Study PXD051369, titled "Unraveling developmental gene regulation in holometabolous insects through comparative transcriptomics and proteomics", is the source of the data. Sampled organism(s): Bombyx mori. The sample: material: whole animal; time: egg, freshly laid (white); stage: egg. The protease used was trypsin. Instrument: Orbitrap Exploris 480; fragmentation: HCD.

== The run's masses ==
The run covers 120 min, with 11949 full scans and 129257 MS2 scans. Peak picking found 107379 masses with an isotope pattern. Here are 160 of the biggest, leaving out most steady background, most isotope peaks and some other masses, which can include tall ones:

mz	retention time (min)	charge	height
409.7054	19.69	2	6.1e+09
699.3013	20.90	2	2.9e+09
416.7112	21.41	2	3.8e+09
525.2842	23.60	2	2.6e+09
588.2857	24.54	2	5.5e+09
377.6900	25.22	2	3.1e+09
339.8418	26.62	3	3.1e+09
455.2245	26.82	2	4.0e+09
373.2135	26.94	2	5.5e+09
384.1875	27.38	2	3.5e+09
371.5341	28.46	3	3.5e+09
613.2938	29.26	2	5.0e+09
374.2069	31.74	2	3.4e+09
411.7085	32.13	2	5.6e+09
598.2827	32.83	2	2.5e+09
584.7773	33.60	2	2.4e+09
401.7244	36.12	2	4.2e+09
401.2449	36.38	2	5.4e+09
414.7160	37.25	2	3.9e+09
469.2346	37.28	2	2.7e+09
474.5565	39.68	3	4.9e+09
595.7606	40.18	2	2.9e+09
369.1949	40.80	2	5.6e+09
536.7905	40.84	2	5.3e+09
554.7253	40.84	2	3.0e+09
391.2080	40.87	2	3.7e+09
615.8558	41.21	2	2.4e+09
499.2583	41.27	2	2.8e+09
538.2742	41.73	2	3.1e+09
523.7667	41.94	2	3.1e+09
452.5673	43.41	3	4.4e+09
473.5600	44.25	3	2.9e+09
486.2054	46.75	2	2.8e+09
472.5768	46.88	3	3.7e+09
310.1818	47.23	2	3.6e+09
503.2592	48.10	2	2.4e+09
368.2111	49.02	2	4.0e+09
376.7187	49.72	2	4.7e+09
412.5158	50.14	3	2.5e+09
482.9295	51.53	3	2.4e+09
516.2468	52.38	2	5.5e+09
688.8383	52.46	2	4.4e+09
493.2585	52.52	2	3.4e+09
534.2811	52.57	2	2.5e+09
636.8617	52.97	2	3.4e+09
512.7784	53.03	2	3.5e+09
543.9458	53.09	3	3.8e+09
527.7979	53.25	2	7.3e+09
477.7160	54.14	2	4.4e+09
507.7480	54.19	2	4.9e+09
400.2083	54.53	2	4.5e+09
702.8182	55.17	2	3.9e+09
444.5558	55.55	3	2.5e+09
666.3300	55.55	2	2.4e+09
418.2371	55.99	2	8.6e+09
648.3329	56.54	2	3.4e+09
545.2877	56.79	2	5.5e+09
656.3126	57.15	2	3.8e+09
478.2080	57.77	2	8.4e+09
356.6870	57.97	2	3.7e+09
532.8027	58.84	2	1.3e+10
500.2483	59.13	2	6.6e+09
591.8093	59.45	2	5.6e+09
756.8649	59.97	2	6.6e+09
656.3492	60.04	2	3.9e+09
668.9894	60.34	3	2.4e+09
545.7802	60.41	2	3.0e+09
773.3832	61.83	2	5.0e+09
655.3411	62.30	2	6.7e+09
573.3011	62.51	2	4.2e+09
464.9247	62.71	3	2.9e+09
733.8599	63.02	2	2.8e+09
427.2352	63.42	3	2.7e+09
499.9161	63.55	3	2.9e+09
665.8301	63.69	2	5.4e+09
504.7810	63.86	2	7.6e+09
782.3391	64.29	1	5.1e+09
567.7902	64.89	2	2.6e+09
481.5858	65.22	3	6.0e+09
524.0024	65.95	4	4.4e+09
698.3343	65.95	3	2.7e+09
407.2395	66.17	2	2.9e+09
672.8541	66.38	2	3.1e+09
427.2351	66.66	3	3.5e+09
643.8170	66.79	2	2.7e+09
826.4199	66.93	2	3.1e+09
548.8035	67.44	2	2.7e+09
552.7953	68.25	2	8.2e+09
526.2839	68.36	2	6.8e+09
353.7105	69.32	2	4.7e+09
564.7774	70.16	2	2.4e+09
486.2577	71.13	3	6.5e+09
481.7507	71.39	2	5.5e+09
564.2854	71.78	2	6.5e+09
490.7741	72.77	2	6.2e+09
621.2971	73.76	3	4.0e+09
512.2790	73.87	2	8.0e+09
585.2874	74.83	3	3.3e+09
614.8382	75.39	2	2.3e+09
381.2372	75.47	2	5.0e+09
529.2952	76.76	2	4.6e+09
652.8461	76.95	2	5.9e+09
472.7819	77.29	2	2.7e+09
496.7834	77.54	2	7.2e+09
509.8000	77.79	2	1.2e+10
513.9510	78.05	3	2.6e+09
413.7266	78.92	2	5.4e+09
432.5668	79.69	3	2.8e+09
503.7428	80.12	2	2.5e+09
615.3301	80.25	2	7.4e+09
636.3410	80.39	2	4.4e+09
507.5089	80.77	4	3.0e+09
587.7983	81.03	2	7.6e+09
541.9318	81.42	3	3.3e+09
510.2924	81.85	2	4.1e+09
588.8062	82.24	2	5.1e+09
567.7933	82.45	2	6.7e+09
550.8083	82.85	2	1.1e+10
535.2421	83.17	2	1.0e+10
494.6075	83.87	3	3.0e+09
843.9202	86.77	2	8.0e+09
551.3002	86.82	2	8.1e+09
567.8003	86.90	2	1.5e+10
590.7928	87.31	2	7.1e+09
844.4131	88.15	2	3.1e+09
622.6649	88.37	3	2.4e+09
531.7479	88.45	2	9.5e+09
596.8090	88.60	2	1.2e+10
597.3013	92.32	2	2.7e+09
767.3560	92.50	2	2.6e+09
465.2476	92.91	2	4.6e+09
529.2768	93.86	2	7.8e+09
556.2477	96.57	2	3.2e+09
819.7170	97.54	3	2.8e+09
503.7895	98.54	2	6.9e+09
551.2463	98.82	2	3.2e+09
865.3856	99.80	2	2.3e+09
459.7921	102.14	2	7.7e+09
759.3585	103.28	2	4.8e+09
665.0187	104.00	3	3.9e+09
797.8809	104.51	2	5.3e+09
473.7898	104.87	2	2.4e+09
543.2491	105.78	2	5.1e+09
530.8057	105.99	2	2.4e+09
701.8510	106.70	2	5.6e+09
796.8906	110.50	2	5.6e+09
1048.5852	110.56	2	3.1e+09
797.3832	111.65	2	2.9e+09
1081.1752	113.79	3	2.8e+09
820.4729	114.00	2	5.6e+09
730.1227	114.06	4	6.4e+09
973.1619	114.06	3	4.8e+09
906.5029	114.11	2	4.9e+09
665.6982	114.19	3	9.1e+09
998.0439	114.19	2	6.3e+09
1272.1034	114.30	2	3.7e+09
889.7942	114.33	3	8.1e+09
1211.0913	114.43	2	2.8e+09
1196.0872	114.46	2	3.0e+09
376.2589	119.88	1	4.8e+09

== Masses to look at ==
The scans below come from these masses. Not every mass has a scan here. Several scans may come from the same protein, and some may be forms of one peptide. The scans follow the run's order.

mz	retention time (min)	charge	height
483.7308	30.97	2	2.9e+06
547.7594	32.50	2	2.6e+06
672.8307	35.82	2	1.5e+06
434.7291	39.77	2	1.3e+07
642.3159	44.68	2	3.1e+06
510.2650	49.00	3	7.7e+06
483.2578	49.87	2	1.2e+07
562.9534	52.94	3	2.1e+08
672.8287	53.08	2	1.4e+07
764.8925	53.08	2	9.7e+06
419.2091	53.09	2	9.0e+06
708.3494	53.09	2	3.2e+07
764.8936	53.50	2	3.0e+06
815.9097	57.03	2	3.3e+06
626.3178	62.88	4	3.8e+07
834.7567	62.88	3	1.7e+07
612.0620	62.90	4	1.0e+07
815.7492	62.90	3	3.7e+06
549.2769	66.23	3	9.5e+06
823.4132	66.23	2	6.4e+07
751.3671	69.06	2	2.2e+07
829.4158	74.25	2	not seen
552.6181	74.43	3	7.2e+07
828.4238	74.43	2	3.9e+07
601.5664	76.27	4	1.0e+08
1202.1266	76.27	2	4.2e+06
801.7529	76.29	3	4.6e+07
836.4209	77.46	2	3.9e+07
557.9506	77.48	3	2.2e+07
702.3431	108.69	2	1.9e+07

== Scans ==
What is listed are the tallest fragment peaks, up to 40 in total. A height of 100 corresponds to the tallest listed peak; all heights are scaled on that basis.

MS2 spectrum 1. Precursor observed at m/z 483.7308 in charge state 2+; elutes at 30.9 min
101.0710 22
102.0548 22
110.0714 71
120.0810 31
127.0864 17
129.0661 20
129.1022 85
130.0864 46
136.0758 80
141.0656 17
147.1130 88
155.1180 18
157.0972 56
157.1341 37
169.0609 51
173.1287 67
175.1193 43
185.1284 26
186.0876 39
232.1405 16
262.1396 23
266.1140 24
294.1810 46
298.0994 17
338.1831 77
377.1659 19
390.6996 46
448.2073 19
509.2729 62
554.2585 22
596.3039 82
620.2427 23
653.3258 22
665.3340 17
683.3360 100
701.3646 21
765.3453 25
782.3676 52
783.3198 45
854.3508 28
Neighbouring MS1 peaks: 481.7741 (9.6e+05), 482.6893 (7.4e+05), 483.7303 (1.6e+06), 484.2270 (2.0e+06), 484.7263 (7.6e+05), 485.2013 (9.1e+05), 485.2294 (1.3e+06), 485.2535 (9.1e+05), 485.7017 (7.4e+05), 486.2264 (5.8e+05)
Peak identities: y1 147.11, y2 294.18, y5 509.27, y6 596.30, y7 683.34, y8^2 390.70, y1-18 129.10, y1-17 130.09, b2-18 169.06, b3-18 266.11, a1 102.05, imm. F 120.08
Rank 1: EGPSSGSAFK - 99%
From: Vitellogenin (VG, Q27309)

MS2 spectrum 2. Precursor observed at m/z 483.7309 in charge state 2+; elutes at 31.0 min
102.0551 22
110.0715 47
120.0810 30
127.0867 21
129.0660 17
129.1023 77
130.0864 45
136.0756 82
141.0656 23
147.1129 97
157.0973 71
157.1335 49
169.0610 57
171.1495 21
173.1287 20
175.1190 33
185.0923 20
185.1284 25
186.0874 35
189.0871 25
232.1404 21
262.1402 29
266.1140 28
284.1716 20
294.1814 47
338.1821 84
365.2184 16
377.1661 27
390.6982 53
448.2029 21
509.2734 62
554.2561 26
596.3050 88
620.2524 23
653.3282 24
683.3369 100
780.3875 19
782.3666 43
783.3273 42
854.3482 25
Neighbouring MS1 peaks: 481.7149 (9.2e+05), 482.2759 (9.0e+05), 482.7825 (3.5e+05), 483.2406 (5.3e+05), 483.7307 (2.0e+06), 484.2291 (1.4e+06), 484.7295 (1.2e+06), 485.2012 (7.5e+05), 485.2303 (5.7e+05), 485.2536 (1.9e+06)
The same precursor as scan 1 and at about the same time. Shared peaks include that scan's y1, y2, y5, y6, y7 and y8^2.
Peak identities: y1 147.11, y2 294.18, y3 365.22, y5 509.27, y6 596.31, y7 683.34, y8 780.39, y8^2 390.70, y1-18 129.10, y1-17 130.09, b2-18 169.06, b3-18 266.11, a1 102.06, int(PS-28) 157.10, int(PS) 185.09, imm. F 120.08
Rank 1: EGPSSGSAFK - 99%
From: Vitellogenin (VG, Q27309)

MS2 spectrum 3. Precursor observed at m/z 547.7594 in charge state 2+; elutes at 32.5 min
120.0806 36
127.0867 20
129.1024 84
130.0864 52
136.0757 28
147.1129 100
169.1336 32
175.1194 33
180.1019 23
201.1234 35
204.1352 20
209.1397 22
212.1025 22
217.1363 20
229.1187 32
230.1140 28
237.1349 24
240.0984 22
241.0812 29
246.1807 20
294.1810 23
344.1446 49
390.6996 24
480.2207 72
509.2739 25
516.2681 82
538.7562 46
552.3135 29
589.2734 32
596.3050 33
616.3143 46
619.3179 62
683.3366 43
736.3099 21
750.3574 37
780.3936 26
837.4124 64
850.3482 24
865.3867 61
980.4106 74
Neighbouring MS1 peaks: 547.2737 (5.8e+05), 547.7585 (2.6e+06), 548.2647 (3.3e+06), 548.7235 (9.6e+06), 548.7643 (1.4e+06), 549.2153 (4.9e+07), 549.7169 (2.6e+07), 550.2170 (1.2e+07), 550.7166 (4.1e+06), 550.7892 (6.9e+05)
Compared with scan 2, the neutral mass is about 128.06 Da heavier. Shared peaks include that scan's y1, y2, y5, y6, y7, y8 and y8^2.
Peak identities: y1 147.11, y2 294.18, y5 509.27, y6 596.31, y7 683.34, y8 780.39, y8^2 390.70, y9 837.41, y1-18 129.10, y1-17 130.09, b2-18 240.10, b2-17 241.08, a2 230.11, parent-18^2 538.76, imm. F 120.08
Rank 1: QEGPSSGSAFK - 99%
From: Vitellogenin (VG, Q27309)

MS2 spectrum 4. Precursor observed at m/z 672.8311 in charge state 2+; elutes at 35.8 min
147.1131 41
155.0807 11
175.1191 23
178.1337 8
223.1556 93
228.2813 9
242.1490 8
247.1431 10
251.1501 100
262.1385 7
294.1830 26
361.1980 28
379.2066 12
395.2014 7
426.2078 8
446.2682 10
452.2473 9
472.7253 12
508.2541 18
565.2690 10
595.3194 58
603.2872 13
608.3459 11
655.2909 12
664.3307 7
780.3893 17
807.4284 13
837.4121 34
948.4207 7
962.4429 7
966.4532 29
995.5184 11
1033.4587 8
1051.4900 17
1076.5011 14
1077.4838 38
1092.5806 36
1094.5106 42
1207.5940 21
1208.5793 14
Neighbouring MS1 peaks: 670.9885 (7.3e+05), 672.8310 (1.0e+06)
Compared with scan 3, this peptide measures about 250.14 Da heavier. Recurring here: scan 3's y1, y2, y8 and y9.
Peak identities: y1 147.11, y2 294.18, y4 452.25, y8 780.39, y9 837.41, y10 966.45, y11 1094.51, y12 1207.59, b2 251.15, b3 379.21, b4 508.25, b5 565.27, b11 1051.49, y11-18 1076.50, y11-17 1077.48, b3-18 361.20, b10-18 962.44, b11-18 1033.46, a2 223.16, int(GP) 155.08, int(LQ) 242.15
Rank 1: HLQEGPSSGSAFK - 99%
From: Vitellogenin (VG, Q27309)

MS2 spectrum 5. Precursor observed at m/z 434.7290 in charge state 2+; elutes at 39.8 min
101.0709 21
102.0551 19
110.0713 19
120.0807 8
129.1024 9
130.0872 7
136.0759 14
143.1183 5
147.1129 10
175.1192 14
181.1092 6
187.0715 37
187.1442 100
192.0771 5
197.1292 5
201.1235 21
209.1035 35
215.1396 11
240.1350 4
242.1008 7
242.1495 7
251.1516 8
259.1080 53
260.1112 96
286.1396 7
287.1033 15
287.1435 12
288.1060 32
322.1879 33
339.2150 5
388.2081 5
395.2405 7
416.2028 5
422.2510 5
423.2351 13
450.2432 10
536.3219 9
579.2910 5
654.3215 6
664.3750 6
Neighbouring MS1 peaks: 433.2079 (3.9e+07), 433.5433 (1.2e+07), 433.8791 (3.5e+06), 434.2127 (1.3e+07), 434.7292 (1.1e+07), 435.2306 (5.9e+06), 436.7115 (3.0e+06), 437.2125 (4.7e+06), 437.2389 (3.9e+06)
Peak identities: y6 654.32, b2 215.14, b4 423.24, b5 536.32, b6 664.38, y2-18 187.07, b2-18 197.13, b7-18^2 388.21, a2 187.14, a4 395.24, int(LAH) 322.19, int(AHLQ) 450.24, imm. Q 101.07, imm. E 102.06, imm. H 110.07
Rank 1: TLAHLQEG - 98%
From: Vitellogenin (VG, Q27309)

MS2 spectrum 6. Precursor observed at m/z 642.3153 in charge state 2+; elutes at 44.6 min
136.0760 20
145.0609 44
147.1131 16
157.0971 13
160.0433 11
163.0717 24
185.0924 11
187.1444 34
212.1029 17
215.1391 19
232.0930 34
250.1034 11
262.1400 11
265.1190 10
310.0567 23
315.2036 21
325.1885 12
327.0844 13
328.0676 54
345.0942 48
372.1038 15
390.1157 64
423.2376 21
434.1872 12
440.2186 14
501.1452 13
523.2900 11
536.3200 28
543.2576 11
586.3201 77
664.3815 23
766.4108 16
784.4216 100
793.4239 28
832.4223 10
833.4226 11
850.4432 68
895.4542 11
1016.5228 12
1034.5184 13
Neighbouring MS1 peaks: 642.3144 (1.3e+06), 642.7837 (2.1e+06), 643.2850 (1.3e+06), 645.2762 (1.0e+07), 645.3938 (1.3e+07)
Against scan 5, the neutral mass is about 415.17 Da heavier. The peaks in common include scan 5's b2, b4, b5 and b6.
Peak identities: y2 163.07, y3 250.10, y5 434.19, b2 215.14, b4 423.24, b5 536.32, b6 664.38, b7 793.42, b8 850.44, b10 1034.52, y2-18 145.06, y3-18 232.09, b8-18 832.42, b8-17 833.42, b10-18 1016.52, a2 187.14
Rank 1: TLAHLQEGPSSGS - 99%
From: Vitellogenin (VG, Q27309)

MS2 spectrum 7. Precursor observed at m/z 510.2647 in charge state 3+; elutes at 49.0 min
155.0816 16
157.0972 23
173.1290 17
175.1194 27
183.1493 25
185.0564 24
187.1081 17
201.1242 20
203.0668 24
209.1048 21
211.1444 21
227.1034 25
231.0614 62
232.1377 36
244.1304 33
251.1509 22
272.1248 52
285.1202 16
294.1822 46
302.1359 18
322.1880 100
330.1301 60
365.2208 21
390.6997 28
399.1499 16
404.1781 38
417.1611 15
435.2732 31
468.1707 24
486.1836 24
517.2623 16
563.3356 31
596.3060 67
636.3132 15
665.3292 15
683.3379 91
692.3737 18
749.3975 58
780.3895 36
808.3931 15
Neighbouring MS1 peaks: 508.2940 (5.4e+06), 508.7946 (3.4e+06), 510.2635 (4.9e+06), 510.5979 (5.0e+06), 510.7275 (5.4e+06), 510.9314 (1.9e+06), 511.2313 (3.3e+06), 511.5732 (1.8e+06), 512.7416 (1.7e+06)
Against scan 4, this peptide measures about 184.12 Da heavier. The peaks in common include that scan's y2 and y8. Moved by the same mass: scan 4's b2 to 435.27 (b4 here), b3 to 563.34 (b5 here), b4 to 692.37 (b6 here), b5 to 749.40 (b7 here).
Peak identities: y2 294.18, y3 365.22, y6 596.31, y7 683.34, y8 780.39, y8^2 390.70, b3 322.19, b4 435.27, b5 563.34, b6 692.37, b7 749.40, y7-18 665.33, int(GP) 155.08, int(AH) 209.10, int(HL) 251.15, int(PSS) 272.12
Rank 1: LAHLQEGPSSGSAFK - 99%
From: Vitellogenin (VG, Q27309)

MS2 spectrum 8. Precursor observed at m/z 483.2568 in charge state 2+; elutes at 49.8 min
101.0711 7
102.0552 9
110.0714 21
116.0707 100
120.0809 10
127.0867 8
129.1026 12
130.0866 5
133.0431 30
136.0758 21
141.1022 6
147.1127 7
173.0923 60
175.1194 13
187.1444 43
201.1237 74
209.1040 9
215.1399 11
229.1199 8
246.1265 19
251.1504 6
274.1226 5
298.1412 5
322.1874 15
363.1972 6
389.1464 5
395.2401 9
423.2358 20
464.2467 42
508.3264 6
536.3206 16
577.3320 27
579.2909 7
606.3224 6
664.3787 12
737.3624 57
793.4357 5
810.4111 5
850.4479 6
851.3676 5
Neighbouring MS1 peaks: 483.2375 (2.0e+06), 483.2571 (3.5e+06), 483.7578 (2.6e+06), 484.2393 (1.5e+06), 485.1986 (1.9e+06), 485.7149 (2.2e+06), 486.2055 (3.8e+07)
Compared with scan 5, the neutral mass is about 97.06 Da heavier. Recurring here: that scan's b2, b4, b5 and b6.
Peak identities: y1 116.07, y2 173.09, b2 215.14, b4 423.24, b5 536.32, b6 664.38, b8 850.45, a2 187.14, a4 395.24, a5 508.33, int(LAH) 322.19, imm. Q 101.07, imm. E 102.06, imm. H 110.07
Rank 1: TLAHLQEGP - 99%
From: Vitellogenin (VG, Q27309)

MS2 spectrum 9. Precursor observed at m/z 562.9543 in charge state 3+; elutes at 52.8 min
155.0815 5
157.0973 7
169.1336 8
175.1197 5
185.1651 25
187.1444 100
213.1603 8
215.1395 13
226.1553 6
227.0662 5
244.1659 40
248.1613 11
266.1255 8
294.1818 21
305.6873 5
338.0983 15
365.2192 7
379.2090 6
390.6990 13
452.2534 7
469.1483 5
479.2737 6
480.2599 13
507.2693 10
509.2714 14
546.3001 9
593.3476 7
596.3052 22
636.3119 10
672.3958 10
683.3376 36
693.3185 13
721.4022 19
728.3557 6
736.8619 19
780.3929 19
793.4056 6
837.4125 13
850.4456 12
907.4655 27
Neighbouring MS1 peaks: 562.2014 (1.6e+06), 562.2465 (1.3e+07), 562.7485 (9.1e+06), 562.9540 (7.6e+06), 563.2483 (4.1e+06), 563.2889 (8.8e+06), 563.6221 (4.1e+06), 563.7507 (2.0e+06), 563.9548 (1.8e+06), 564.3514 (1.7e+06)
Compared with scan 7, the neutral mass is about 158.07 Da heavier. Shared peaks include scan 7's y2, y3, y6, y7, y8 and y8^2. Moved by the same mass: scan 7's b3 to 480.26 (b4 here), b4 to 593.35 (b5 here), b5 to 721.40 (b6 here), b6 to 850.45 (b7 here), b7 to 907.47 (b8 here).
Peak identities: y2 294.18, y3 365.22, y4 452.25, y5 509.27, y6 596.31, y7 683.34, y8 780.39, y8^2 390.70, y9 837.41, y14^2 736.86, y15^2 793.41, b2 215.14, b4 480.26, b5 593.35, b6 721.40, b7 850.45, b8 907.47, y14-17^2 728.36, a2 187.14, int(GP) 155.08, int(AH[Carbamidomethyl]) 266.13, int(LAH[Carbamidomethyl]) 379.21, int(AH[Carbamidomethyl]LQ) 507.27
Rank 1: TLAH[Carbamidomethyl]LQEGPSSGSAFK - 75%
From: Vitellogenin (VG, Q27309), if the peptide is right

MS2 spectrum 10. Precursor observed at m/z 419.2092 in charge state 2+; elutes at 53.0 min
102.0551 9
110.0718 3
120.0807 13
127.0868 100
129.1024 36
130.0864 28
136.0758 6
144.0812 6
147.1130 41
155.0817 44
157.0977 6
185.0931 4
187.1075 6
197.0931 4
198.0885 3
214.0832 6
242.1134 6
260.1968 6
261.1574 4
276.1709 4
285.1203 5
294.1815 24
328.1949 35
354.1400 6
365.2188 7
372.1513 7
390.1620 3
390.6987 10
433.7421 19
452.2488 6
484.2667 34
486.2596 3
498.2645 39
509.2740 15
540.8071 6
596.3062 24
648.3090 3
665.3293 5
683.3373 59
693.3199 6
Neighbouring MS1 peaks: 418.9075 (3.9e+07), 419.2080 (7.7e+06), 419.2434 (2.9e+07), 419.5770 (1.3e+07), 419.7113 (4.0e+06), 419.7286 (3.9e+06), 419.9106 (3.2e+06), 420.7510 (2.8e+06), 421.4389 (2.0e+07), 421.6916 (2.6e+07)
Relative to scan 1, the neutral mass is about 129.04 Da lighter. Recurring here: scan 1's y1, y2, y5, y6, y7 and y8^2.
Peak identities: y1 147.11, y2 294.18, y3 365.22, y4 452.25, y5 509.27, y6 596.31, y7 683.34, y8^2 390.70, b2 155.08, b3 242.11, y1-18 129.10, y1-17 130.09, y2-18 276.17, y7-18 665.33, a2 127.09, int(PS-28) 157.10, int(PS) 185.09, imm. F 120.08
Rank 1: GPSSGSAFK - 99%
From: Vitellogenin (VG, Q27309)

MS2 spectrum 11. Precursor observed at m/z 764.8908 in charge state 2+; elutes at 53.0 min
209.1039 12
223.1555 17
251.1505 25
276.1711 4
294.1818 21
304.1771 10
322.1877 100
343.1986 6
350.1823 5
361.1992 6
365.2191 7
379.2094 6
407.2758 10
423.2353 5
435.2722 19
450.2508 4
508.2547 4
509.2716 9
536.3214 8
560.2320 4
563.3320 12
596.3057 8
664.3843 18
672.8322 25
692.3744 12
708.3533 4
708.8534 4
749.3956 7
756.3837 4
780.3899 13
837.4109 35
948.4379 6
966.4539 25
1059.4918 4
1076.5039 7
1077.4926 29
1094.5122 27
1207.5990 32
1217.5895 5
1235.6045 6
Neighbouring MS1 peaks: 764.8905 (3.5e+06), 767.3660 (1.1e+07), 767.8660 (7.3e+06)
The same neutral mass as scan 7, in a different charge state, but 4 min later. Recurring here: scan 7's b4, b5, b6, b7, y2, y3, y6 and y8.
Peak identities: y2 294.18, y3 365.22, y5 509.27, y6 596.31, y8 780.39, y9 837.41, y10 966.45, y11 1094.51, y12 1207.60, y13^2 672.83, y14^2 708.35, b3 322.19, b4 435.27, b5 563.33, b6 692.37, b7 749.40, b13 1235.60, y2-18 276.17, y10-18 948.44, y11-18 1076.50, y11-17 1077.49, b3-18 304.18, b13-18 1217.59, a4 407.28, parent-17^2 756.38, int(AH) 209.10, int(HL-28) 223.16, int(HL) 251.15, int(HLQ) 379.21, int(HLQE) 508.25, y14^2 iso1 708.85
Rank 1: LAHLQEGPSSGSAFK - 99%
From: Vitellogenin (VG, Q27309)

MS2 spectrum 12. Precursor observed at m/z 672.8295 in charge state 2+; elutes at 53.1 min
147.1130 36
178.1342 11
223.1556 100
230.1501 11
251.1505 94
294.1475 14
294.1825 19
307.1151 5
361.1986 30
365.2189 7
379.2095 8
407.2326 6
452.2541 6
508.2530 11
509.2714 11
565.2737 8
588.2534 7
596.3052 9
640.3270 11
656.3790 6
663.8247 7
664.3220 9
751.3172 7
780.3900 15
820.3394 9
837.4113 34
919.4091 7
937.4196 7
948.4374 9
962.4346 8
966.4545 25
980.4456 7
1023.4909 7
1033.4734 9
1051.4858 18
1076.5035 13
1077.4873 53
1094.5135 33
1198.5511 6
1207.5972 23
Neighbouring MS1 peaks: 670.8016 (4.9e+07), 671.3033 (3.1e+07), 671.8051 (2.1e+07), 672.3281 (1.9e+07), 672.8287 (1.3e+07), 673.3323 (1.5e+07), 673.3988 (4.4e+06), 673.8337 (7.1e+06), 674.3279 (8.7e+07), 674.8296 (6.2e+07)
The same precursor as scan 4, but 17 min later. Recurring here: that scan's y1, y2, y4, y8, y9, y10, y11 and y12.
Peak identities: y1 147.11, y2 294.18, y3 365.22, y4 452.25, y5 509.27, y6 596.31, y8 780.39, y9 837.41, y10 966.45, y11 1094.51, y12 1207.60, b2 251.15, b3 379.21, b4 508.25, b5 565.27, b10 980.45, b11 1051.49, b12 1198.55, y10-18 948.44, y11-18 1076.50, y11-17 1077.49, b3-18 361.20, b10-18 962.43, b11-18 1033.47, a2 223.16, a11 1023.49, parent-18^2 663.82, parent-17^2 664.32
Rank 1: HLQEGPSSGSAFK - 99%
From: Vitellogenin (VG, Q27309)

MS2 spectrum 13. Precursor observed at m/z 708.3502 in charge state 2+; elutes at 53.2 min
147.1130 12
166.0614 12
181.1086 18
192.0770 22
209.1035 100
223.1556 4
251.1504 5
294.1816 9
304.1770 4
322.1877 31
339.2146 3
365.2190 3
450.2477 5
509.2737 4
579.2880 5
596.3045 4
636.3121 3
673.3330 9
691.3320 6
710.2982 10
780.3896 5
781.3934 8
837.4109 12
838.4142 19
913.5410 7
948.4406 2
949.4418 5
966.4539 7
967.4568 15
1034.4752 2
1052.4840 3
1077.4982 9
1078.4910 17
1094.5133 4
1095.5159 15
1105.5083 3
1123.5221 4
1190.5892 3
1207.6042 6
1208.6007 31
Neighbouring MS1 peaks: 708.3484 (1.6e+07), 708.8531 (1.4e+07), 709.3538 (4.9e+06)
Compared with scan 4, the neutral mass is about 71.04 Da heavier. The peaks in common include scan 4's y1, y2, y8, y9, y10, y11 and y12. Shifted by that mass: that scan's b2 to 322.19 (b3 here), b3 to 450.25 (b4 here), b4 to 579.29 (b5 here), b5 to 636.31 (b6 here).
Peak identities: y1 147.11, y2 294.18, y3 365.22, y5 509.27, y6 596.30, y8 780.39, y9 837.41, y10 966.45, y11 1094.51, y12 1207.60, b2 209.10, b3 322.19, b4 450.25, b5 579.29, b6 636.31, y10-18 948.44, b3-18 304.18, a2 181.11, int(HL-28) 223.16, int(HL) 251.15
Rank 1: AHLQEGPSSGSAFK - 99%
From: Vitellogenin (VG, Q27309)

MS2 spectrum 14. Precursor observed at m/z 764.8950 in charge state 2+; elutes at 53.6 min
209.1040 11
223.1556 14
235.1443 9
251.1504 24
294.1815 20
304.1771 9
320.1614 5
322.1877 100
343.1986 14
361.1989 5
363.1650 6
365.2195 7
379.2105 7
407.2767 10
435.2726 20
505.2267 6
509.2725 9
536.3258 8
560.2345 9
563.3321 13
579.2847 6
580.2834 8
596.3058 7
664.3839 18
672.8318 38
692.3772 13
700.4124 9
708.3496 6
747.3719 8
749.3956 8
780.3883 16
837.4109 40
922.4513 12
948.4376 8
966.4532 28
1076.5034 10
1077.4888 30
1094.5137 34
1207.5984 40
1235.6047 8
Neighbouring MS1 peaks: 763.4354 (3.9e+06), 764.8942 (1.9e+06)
The same neutral mass as scan 7, in a different charge state, but 5 min later. Recurring here: that scan's b4, b5, b6, b7, y2, y3, y6 and y8.
Peak identities: y2 294.18, y3 365.22, y5 509.27, y6 596.31, y8 780.39, y9 837.41, y10 966.45, y11 1094.51, y12 1207.60, y13^2 672.83, y14^2 708.35, b3 322.19, b4 435.27, b5 563.33, b6 692.38, b7 749.40, b13 1235.60, y10-18 948.44, y11-18 1076.50, y11-17 1077.49, b3-18 304.18, a4 407.28, a6 664.38, int(AH) 209.10, int(HL-28) 223.16, int(HL) 251.15, int(GSAF) 363.17, int(HLQ) 379.21
Rank 1: LAHLQEGPSSGSAFK - 99%
From: Vitellogenin (VG, Q27309)

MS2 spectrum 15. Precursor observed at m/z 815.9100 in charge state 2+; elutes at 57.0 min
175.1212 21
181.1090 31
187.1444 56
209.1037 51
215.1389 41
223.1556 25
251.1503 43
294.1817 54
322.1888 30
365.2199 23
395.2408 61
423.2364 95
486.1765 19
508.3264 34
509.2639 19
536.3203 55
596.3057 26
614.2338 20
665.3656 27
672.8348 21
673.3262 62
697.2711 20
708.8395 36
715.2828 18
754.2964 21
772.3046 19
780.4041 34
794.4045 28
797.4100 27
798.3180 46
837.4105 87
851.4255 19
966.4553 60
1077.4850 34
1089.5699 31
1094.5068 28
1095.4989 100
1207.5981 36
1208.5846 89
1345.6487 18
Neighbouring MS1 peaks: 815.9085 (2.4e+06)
Relative to scan 14, the neutral mass is about 102.03 Da heavier. The peaks in common include that scan's y2, y3, y6, y9 and y10. Moved by the same mass: scan 14's b5 to 665.37 (b6 here), b6 to 794.40 (b7 here), b7 to 851.43 (b8 here).
Peak identities: y2 294.18, y3 365.22, y6 596.31, y9 837.41, y10 966.46, y11 1095.50, y12 1208.58, y13 1345.65, y13^2 673.33, y14^2 708.84, b2 215.14, b4 423.24, b5 536.32, b6 665.37, b7 794.40, b8 851.43, y11-18 1077.49, a2 187.14, a4 395.24, a5 508.33, int(AH-28) 181.11, int(AH) 209.10, int(HL-28) 223.16, int(HL) 251.15, int(LAH) 322.19
Rank 1: TLAHLQ[Deamidated]EGPSSGSAFK - 99%
From: Vitellogenin (VG, Q27309)

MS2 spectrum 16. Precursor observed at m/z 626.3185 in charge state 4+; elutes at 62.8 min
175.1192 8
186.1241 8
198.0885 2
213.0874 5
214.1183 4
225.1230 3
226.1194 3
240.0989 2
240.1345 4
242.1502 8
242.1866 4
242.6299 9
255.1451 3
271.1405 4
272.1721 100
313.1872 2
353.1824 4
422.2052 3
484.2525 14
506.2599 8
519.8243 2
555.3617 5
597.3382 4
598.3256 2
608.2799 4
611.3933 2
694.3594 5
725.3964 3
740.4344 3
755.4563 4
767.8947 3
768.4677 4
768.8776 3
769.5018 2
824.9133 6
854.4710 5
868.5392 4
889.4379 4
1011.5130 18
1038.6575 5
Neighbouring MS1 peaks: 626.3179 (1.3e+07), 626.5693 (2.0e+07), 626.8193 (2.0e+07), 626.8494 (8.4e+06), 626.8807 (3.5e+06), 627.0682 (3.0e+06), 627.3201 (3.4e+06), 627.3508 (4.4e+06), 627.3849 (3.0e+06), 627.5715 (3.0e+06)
Peak identities: y1 175.12, y2 272.17, y4 484.25, y4^2 242.63, y5 597.34, y6 725.40, b2 242.15, b3 313.19, b5 611.39, b6 740.43, b7 854.47, b12^2 694.36, b13^2 767.89, b14^2 824.91, b15^2 889.44, y2-17 255.15, b2-17 225.12, int(PD) 213.09, int(PQ) 226.12
Rank 1: LQAK[Carbamidomethyl]LENPQHGNFNEQLPDPR - 70%
From: Vitellogenin (VG, Q27309), if the peptide is right

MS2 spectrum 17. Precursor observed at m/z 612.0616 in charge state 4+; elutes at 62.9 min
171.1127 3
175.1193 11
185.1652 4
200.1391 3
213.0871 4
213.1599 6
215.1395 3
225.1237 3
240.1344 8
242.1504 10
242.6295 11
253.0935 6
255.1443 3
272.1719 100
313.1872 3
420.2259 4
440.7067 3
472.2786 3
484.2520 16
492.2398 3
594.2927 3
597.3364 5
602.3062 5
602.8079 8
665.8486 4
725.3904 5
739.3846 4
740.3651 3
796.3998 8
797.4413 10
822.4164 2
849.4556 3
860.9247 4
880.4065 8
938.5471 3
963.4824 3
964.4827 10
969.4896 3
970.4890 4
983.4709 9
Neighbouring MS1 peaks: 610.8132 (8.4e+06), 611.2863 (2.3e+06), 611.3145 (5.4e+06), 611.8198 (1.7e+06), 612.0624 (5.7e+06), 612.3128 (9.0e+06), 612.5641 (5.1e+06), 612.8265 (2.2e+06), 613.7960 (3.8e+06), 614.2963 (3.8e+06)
Peak identities: y1 175.12, y2 272.17, y4 484.25, y4^2 242.63, y5 597.34, y6 725.39, b2 242.15, b3 313.19, b12^2 665.85, b13^2 739.38, b14^2 796.40, b15^2 860.92, y2-17 255.14, b2-17 225.12, int(AK) 200.14, int(PD) 213.09
Rank 1: LQAKLENPQHGNFNEQLPDPR - 99%
From: Vitellogenin (VG, Q27309)

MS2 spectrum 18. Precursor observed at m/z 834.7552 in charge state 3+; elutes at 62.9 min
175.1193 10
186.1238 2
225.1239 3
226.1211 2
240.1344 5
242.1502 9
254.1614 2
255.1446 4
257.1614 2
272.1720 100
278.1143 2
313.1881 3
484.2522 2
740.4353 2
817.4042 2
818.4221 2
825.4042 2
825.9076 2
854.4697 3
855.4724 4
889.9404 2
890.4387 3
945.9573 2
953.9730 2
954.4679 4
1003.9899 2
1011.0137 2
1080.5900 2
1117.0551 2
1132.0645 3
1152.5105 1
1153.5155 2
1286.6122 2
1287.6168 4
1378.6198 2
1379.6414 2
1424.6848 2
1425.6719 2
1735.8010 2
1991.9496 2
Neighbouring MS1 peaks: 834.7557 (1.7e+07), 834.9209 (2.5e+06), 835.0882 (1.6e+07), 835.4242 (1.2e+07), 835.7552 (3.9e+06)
Peak identities: y1 175.12, y2 272.17, y4 484.25, y11 1286.61, b2 242.15, b3 313.19, b6 740.44, b7 854.47, y2-18 254.16, y2-17 255.14, b2-17 225.12, int(PQ) 226.12, int(AK[Carbamidomethyl]) 257.16
Rank 1: LQAK[Carbamidomethyl]LENPQHGNFNEQLPDPR - 35%
From: Vitellogenin (VG, Q27309), if the peptide is right

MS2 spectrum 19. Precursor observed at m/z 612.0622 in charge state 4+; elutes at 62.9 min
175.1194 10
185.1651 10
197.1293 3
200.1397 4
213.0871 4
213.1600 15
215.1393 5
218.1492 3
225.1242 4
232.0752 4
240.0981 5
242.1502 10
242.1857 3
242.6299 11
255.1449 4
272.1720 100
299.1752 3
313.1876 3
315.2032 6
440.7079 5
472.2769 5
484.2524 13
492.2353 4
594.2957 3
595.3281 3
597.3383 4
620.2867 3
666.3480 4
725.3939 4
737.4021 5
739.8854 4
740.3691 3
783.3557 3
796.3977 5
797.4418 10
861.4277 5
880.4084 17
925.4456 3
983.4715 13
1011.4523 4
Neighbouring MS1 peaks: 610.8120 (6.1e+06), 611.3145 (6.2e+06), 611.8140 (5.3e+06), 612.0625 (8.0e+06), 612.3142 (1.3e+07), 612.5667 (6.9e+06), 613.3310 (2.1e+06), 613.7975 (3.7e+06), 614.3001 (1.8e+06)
Same precursor as scan 17 and at about the same time. Shared peaks include scan 17's b3, b14^2, y1, y2, y4, y4^2, y5 and y6.
Peak identities: y1 175.12, y2 272.17, y4 484.25, y4^2 242.63, y5 597.34, y5^2 299.18, y6 725.39, b2 242.15, b3 313.19, b14^2 796.40, y2-17 255.14, b2-17 225.12, int(AK) 200.14, int(PD) 213.09, int(KL) 242.19
Rank 1: LQAKLENPQHGNFNEQLPDPR - 90%
From: Vitellogenin (VG, Q27309)

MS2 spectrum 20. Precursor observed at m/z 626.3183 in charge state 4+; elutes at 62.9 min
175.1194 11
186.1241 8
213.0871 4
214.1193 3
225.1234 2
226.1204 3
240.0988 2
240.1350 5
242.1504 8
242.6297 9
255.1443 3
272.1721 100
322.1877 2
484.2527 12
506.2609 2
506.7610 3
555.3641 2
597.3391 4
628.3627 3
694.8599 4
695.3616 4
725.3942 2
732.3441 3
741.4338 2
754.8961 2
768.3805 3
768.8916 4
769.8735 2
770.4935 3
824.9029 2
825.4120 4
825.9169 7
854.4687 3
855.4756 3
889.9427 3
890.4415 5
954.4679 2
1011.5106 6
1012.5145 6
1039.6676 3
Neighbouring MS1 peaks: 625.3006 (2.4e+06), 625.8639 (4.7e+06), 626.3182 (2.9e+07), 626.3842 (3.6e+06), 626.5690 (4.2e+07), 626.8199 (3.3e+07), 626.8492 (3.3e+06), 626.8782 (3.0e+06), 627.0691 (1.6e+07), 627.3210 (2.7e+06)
Peak identities: y1 175.12, y2 272.17, y4 484.25, y4^2 242.63, y5 597.34, y6 725.39, b2 242.15, b7 854.47, y2-17 255.14, b2-17 225.12, int(PD) 213.09, int(PQ) 226.12
Rank 1: LQAK[Carbamidomethyl]LENPQHGNFNEQLPDPR - 35%
From: Vitellogenin (VG, Q27309), if the peptide is right

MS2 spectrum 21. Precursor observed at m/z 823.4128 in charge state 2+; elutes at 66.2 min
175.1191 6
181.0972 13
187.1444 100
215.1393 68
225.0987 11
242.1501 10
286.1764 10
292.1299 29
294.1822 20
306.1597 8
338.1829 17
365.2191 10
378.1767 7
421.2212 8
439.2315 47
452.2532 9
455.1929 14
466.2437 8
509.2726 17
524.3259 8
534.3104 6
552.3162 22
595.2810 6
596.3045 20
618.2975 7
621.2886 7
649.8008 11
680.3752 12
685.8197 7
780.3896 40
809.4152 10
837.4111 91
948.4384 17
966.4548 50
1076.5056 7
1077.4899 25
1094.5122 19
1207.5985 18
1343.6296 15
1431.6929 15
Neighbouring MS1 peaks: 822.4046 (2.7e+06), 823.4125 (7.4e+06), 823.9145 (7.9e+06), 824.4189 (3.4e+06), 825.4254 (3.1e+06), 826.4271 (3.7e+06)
Relative to scan 15, the neutral mass is about 15.01 Da heavier. Recurring here: scan 15's b2, y2, y3, y6, y9 and y10. Shifted by that mass: that scan's b6 to 680.38, b7 to 809.42.
Peak identities: y2 294.18, y3 365.22, y4 452.25, y5 509.27, y6 596.30, y8 780.39, y9 837.41, y10 966.45, y11 1094.51, y12 1207.60, y14 1431.69, b2 215.14, b3 286.18, b4 439.23, b5 552.32, b6 680.38, b7 809.42, y10-18 948.44, y11-18 1076.51, y11-17 1077.49, y13-17 1343.63, b4-18 421.22, a2 187.14, int(AH[Oxidation]) 225.10, int(LQ) 242.15, int(LAH[Oxidation]) 338.18, int(AH[Oxidation]LQ) 466.24
Rank 1: TLAH[Oxidation]LQEGPSSGSAFK - 90%
From: Vitellogenin (VG, Q27309)

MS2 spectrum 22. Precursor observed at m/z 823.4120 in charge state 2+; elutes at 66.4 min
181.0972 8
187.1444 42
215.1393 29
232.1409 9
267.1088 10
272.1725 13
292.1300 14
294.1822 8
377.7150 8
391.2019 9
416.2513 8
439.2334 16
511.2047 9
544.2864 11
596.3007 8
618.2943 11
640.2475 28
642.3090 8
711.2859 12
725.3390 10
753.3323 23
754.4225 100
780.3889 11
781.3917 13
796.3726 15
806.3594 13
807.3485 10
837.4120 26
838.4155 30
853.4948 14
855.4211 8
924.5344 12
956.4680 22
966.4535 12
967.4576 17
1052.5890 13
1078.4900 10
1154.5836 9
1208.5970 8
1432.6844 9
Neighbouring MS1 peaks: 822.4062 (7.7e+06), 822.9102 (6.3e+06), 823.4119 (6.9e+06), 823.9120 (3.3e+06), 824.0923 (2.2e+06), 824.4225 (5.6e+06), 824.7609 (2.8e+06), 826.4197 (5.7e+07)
Peak identities: y2 294.18, y6 596.30, y8 780.39, y9 837.41, y10 966.45, b2 215.14, b4 439.23, a2 187.14
Rank 1: TLAH[Oxidation]LQEGPSSGSAFK - 40%
From: Vitellogenin (VG, Q27309), if the peptide is right

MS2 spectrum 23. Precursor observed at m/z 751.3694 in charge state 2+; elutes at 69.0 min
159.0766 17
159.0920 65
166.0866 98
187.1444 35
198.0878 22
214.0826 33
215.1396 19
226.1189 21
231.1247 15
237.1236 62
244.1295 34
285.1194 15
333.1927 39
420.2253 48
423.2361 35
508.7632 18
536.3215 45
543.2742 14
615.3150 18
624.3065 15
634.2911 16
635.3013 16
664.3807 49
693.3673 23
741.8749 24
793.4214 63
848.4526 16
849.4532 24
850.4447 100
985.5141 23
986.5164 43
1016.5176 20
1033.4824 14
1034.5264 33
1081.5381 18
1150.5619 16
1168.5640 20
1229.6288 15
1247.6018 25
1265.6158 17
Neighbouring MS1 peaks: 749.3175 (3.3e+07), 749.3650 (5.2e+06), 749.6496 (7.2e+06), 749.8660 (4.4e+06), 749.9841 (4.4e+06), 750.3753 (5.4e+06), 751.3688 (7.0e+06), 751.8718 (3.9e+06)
Against scan 6, this peptide measures about 218.11 Da heavier. The peaks in common include scan 6's b2, b4, b5, b6, b7, b8 and b10.
Peak identities: y1 166.09, y2 237.12, b2 215.14, b4 423.24, b5 536.32, b6 664.38, b7 793.42, b8 850.44, b10 1034.53, b13 1265.62, y7-18 634.29, y13-18^2 635.30, b10-18 1016.52, b10-18^2 508.76, b13-18 1247.60, b13-18^2 624.31, a2 187.14, int(SA) 159.08
Rank 1: TLAHLQEGPSSGSAF - 99%
From: Vitellogenin (VG, Q27309)

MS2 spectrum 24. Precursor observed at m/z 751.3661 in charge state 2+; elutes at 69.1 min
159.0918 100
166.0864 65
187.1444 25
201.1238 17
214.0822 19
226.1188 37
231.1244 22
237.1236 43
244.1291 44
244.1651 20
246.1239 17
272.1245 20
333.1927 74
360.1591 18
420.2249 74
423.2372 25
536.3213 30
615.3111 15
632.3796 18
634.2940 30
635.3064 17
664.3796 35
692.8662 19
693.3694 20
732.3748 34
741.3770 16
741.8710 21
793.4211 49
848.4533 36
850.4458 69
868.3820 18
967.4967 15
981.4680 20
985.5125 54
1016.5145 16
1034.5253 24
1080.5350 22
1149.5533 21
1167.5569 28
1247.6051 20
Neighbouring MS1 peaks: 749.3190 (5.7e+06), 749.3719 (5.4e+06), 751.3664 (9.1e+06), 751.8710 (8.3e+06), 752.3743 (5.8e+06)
Same precursor as scan 23 and at about the same time. The peaks in common include scan 23's b4, b5, b6, b7, b8, b10, y1 and y2.
Peak identities: y1 166.09, y2 237.12, b4 423.24, b5 536.32, b6 664.38, b7 793.42, b8 850.45, b10 1034.53, b10-18 1016.51, b13-18 1247.61, a2 187.14, int(PSS) 272.12
Rank 1: TLAHLQEGPSSGSAF - 99%
From: Vitellogenin (VG, Q27309)

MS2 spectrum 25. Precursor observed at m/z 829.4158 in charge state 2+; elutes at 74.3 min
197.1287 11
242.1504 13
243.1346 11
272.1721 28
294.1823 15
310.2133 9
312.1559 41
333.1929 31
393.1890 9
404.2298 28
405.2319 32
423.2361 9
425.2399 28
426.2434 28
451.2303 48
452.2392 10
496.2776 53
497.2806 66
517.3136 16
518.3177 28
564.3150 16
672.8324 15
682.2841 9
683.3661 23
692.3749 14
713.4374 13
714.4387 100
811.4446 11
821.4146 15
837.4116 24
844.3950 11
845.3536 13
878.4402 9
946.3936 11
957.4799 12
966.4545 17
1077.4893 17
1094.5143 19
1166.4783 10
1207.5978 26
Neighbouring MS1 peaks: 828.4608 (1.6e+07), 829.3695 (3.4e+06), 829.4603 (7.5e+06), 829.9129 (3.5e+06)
Peak identities: y2 294.18, y9 837.41, y10 966.45, y11 1094.51, y12 1207.60, y13^2 672.83, b2 243.13, b4 451.23, b5 564.32, b6 692.37, b7 821.41, b8 878.44, y11-17 1077.49, b9-18 957.48, a4 423.24
Rank 1: [Formyl]-TLAHLQEGPSSGSAFK - 45%; T[Formyl]LAHLQEGPSSGSAFK - 35%
From: Vitellogenin (VG, Q27309)

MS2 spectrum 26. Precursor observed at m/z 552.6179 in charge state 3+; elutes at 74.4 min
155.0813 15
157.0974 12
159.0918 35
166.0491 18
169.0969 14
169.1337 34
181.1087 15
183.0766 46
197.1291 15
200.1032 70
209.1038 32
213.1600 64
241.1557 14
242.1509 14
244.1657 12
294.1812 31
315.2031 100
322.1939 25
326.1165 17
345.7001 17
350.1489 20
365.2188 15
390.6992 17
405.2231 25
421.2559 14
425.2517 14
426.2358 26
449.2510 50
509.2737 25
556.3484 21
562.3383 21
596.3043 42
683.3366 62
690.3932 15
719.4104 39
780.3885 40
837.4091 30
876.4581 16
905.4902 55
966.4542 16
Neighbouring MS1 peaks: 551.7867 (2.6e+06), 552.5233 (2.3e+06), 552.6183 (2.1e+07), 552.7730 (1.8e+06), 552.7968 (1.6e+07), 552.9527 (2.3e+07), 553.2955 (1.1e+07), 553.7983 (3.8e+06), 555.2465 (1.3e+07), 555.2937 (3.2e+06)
Relative to scan 21, the neutral mass is about 10.02 Da heavier. Shared peaks include that scan's y2, y3, y5, y6, y8, y9 and y10. Moved by the same mass: that scan's b4 to 449.25, b5 to 562.34, b6 to 690.39.
Peak identities: y2 294.18, y3 365.22, y5 509.27, y6 596.30, y7 683.34, y8 780.39, y8^2 390.70, y9 837.41, y10 966.45, b2 241.16, b4 449.25, b5 562.34, b6 690.39, b6^2 345.70, b8 876.46, a2 213.16, a4 421.26, int(GP) 155.08, int(AH-28) 181.11, int(AH) 209.10, int(LQ) 242.15
Rank 1: [Delta:H(2)C(2)]-TLAHLQEGPSSGSAFK - 85%
From: Vitellogenin (VG, Q27309)

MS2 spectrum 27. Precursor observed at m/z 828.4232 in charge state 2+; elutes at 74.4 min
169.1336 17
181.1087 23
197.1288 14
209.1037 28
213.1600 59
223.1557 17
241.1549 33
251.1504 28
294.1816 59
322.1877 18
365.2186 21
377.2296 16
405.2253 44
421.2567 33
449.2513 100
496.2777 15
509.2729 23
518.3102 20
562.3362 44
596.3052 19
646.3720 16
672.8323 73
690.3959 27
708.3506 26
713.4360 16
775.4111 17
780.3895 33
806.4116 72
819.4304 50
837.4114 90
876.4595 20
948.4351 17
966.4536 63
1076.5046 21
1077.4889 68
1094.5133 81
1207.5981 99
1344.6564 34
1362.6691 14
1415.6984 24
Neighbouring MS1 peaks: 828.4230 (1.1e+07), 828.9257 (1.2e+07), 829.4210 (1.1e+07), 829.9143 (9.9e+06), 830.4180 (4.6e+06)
The same neutral mass as scan 26, in a different charge state and at about the same time. The peaks in common include scan 26's b8, y2, y3, y5, y6, y8, y9 and y10.
Peak identities: y2 294.18, y3 365.22, y5 509.27, y6 596.31, y8 780.39, y9 837.41, y10 966.45, y11 1094.51, y12 1207.60, y13 1344.66, y13^2 672.83, y14 1415.70, y14^2 708.35, b2 241.15, b4 449.25, b5 562.34, b6 690.40, b7 819.43, b8 876.46, b14 1362.67, y10-18 948.44, y11-18 1076.50, y11-17 1077.49, a2 213.16, a4 421.26, int(AH-28) 181.11, int(AH) 209.10, int(HL-28) 223.16, int(HL) 251.15, int(LAH) 322.19
Rank 1: [Delta:H(2)C(2)]-TLAHLQEGPSSGSAFK - 75%
From: Vitellogenin (VG, Q27309), if the peptide is right

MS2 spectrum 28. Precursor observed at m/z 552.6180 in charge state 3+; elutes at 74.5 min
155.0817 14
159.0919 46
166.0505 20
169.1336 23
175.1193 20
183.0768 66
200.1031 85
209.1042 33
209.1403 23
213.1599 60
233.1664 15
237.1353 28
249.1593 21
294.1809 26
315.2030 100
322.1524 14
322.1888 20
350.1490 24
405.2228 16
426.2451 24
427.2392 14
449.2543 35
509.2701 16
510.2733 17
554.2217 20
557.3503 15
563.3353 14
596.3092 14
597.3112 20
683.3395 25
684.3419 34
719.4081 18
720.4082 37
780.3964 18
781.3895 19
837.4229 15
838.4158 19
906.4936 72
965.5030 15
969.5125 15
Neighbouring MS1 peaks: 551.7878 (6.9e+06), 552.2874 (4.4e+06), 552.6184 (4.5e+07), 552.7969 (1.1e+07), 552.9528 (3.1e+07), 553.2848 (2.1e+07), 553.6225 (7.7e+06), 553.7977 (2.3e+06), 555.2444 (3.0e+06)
Peak identities: y2 294.18, y5 509.27, y6 596.31, y7 683.34, y8 780.40, y9 837.42, b4 449.25, a2 213.16
Rank 1: [Delta:H(2)C(2)]-TLAHLQEGPSSGSAFK - 35%
From: Vitellogenin (VG, Q27309), if the peptide is right

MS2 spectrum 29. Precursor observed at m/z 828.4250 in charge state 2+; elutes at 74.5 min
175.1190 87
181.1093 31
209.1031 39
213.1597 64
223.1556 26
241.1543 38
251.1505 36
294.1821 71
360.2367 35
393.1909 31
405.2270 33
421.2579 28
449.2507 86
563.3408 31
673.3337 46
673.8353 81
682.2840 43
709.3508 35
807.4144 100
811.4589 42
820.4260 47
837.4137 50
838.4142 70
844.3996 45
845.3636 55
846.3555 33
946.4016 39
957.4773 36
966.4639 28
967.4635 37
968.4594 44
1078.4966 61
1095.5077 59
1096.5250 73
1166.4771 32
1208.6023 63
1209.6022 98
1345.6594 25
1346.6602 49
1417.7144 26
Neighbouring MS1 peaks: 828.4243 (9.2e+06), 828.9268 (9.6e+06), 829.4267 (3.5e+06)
Peak identities: y2 294.18, y9 837.41, y10 966.46, b2 241.15, b4 449.25, b14-17 1345.66, b14-17^2 673.33, a2 213.16, a4 421.26
Rank 1: [Delta:H(2)C(2)]-TLAHLQEGPSSGSAFK - 30%
From: Vitellogenin (VG, Q27309), if the peptide is right

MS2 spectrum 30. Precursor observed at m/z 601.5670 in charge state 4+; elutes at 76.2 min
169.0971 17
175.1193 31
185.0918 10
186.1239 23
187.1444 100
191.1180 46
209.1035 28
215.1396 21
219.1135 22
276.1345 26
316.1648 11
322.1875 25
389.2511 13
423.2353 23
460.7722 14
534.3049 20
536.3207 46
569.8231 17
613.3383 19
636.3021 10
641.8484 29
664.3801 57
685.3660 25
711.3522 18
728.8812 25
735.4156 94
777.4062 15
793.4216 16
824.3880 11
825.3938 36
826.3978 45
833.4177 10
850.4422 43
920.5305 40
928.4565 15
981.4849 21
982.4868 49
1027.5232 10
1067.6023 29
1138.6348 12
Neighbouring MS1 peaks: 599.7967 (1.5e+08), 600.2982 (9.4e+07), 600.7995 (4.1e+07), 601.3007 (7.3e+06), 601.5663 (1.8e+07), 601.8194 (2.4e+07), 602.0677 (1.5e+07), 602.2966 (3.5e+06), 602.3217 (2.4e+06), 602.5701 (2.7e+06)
Against scan 23, the neutral mass is about 901.51 Da heavier. Recurring here: scan 23's b2, b4, b5, b6, b7 and b8. Shifted by that mass: scan 23's y1 to 1067.60 (y8 here), y2 to 1138.63 (y9 here).
Peak identities: y1 175.12, y3 389.25, y6 735.42, y7 920.53, y7^2 460.77, y8 1067.60, y8^2 534.30, y9 1138.63, y9^2 569.82, y10^2 613.34, y11^2 641.85, y12^2 685.37, y13^2 728.88, y14^2 777.41, b2 215.14, b4 423.24, b5 536.32, b6 664.38, b7 793.42, b8 850.44, y3-18^2 186.12, b8-17 833.42, a2 187.14, int(PS) 185.09, int(AF-28) 191.12, int(AH) 209.10, int(AF) 219.11, int(QF) 276.13, int(LAH) 322.19
Rank 1: TLAHLQEGPSSGSAFK[Carbamidomethyl]AQFTIR - 90%
From: Vitellogenin (VG, Q27309)

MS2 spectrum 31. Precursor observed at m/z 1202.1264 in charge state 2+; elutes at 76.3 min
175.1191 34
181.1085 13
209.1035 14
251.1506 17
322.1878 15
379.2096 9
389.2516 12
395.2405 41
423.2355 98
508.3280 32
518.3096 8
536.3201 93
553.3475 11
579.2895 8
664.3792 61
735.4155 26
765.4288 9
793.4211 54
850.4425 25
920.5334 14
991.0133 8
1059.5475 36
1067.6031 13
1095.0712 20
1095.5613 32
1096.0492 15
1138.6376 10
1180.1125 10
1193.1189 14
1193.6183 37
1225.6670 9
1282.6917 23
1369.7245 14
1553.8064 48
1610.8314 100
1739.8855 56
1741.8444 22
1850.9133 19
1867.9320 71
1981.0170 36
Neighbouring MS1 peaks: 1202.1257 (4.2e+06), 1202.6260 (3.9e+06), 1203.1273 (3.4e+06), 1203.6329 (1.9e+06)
Same neutral mass as scan 30, in a different charge state and at about the same time. Shared peaks include that scan's b7, b8, y1, y3, y6, y7, y8 and y9.
Peak identities: y1 175.12, y3 389.25, y6 735.42, y7 920.53, y8 1067.60, y9 1138.64, y10 1225.67, y11 1282.69, y12 1369.72, y14 1553.81, y15 1610.83, y18 1981.02, y18^2 991.01, y19^2 1059.55, b4 423.24, b5 536.32, b6 664.38, b7 793.42, b8 850.44, b17 1739.89, b18 1867.93, b5-18 518.31, b18-17 1850.91, a4 395.24, a5 508.33, a7 765.43, parent-18^2 1193.12, parent-17^2 1193.62, int(AH-28) 181.11, int(AH) 209.10, int(HL) 251.15, int(LAH) 322.19, int(HLQ) 379.21
Rank 1: TLAHLQEGPSSGSAFK[Carbamidomethyl]AQFTIR - 90%
From: Vitellogenin (VG, Q27309)

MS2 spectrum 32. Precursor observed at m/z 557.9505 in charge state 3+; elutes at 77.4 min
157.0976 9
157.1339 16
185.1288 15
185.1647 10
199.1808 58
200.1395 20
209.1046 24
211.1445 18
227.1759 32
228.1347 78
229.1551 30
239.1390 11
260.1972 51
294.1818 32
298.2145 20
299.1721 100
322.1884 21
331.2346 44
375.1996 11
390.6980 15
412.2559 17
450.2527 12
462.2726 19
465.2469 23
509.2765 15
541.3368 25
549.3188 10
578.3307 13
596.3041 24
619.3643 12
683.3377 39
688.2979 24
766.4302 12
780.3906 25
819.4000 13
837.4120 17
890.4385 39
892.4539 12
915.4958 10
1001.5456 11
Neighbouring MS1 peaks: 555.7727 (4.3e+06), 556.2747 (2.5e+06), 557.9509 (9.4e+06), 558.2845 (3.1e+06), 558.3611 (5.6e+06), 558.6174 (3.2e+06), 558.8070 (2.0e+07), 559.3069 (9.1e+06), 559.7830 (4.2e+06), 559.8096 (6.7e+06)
Against scan 26, the neutral mass is about 16.00 Da heavier. Recurring here: scan 26's y2, y5, y6, y7, y8, y8^2 and y9. Shifted by that mass: that scan's b4 to 465.25, b5 to 578.33, b8 to 892.45.
Peak identities: y2 294.18, y5 509.28, y6 596.30, y7 683.34, y8 780.39, y8^2 390.70, y9 837.41, b4 465.25, b5 578.33, b8 892.45, y9-18 819.40, b2-18 239.14, a2 229.16, int(LAH) 322.19
Rank 1: [Acetyl]-TLAHLQEGPSSGSAFK - 85%
From: Vitellogenin (VG, Q27309)

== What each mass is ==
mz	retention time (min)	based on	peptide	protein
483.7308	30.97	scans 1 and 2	EGPSSGSAFK	VG
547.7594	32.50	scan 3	QEGPSSGSAFK	VG
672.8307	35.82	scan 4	HLQEGPSSGSAFK	VG
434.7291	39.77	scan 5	TLAHLQEG	VG
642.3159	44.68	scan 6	TLAHLQEGPSSGS	VG
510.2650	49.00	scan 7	LAHLQEGPSSGSAFK	VG
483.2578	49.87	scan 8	TLAHLQEGP	VG
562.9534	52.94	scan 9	TLAH[Carbamidomethyl]LQEGPSSGSAFK (uncertain)	VG, if the peptide is right
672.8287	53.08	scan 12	HLQEGPSSGSAFK	VG
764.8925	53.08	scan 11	LAHLQEGPSSGSAFK	VG
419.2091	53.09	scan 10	GPSSGSAFK	VG
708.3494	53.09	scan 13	AHLQEGPSSGSAFK	VG
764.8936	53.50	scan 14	LAHLQEGPSSGSAFK	VG
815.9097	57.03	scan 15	TLAHLQ[Deamidated]EGPSSGSAFK	VG
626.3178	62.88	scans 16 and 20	LQAK[Carbamidomethyl]LENPQHGNFNEQLPDPR (uncertain)	VG, if the peptide is right
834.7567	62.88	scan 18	LQAK[Carbamidomethyl]LENPQHGNFNEQLPDPR (only a guess)	VG, if the peptide is right
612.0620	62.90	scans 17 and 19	LQAKLENPQHGNFNEQLPDPR	VG
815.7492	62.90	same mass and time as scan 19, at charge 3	LQAKLENPQHGNFNEQLPDPR	VG
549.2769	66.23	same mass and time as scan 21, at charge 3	TLAH[Oxidation]LQEGPSSGSAFK	VG
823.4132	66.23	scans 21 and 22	TLAH[Oxidation]LQEGPSSGSAFK	VG
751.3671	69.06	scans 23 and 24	TLAHLQEGPSSGSAF	VG
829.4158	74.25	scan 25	[Formyl]-TLAHLQEGPSSGSAFK (site uncertain)	VG
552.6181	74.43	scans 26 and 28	[Delta:H(2)C(2)]-TLAHLQEGPSSGSAFK	VG
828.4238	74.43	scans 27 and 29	[Delta:H(2)C(2)]-TLAHLQEGPSSGSAFK (uncertain)	VG, if the peptide is right
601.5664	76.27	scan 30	TLAHLQEGPSSGSAFK[Carbamidomethyl]AQFTIR	VG
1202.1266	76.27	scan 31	TLAHLQEGPSSGSAFK[Carbamidomethyl]AQFTIR	VG
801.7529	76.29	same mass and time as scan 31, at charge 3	TLAHLQEGPSSGSAFK[Carbamidomethyl]AQFTIR	VG
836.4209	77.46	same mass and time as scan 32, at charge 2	[Acetyl]-TLAHLQEGPSSGSAFK	VG
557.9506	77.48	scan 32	[Acetyl]-TLAHLQEGPSSGSAFK	VG
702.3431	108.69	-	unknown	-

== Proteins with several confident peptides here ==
- Scans 1, 2, 3, 4, 5, 6, 7, 8, 10, 11, 12, 13, 14, 15, 17, 19, 21, 23, 24, 25, 26, 30, 31 and 32: 13 peptides of Vitellogenin (VG, Q27309). These scans cover residues 48-69 and 76-96 of its 1782 residues. Scans 9, 16, 18, 20, 22, 27, 28 and 29 may belong here too.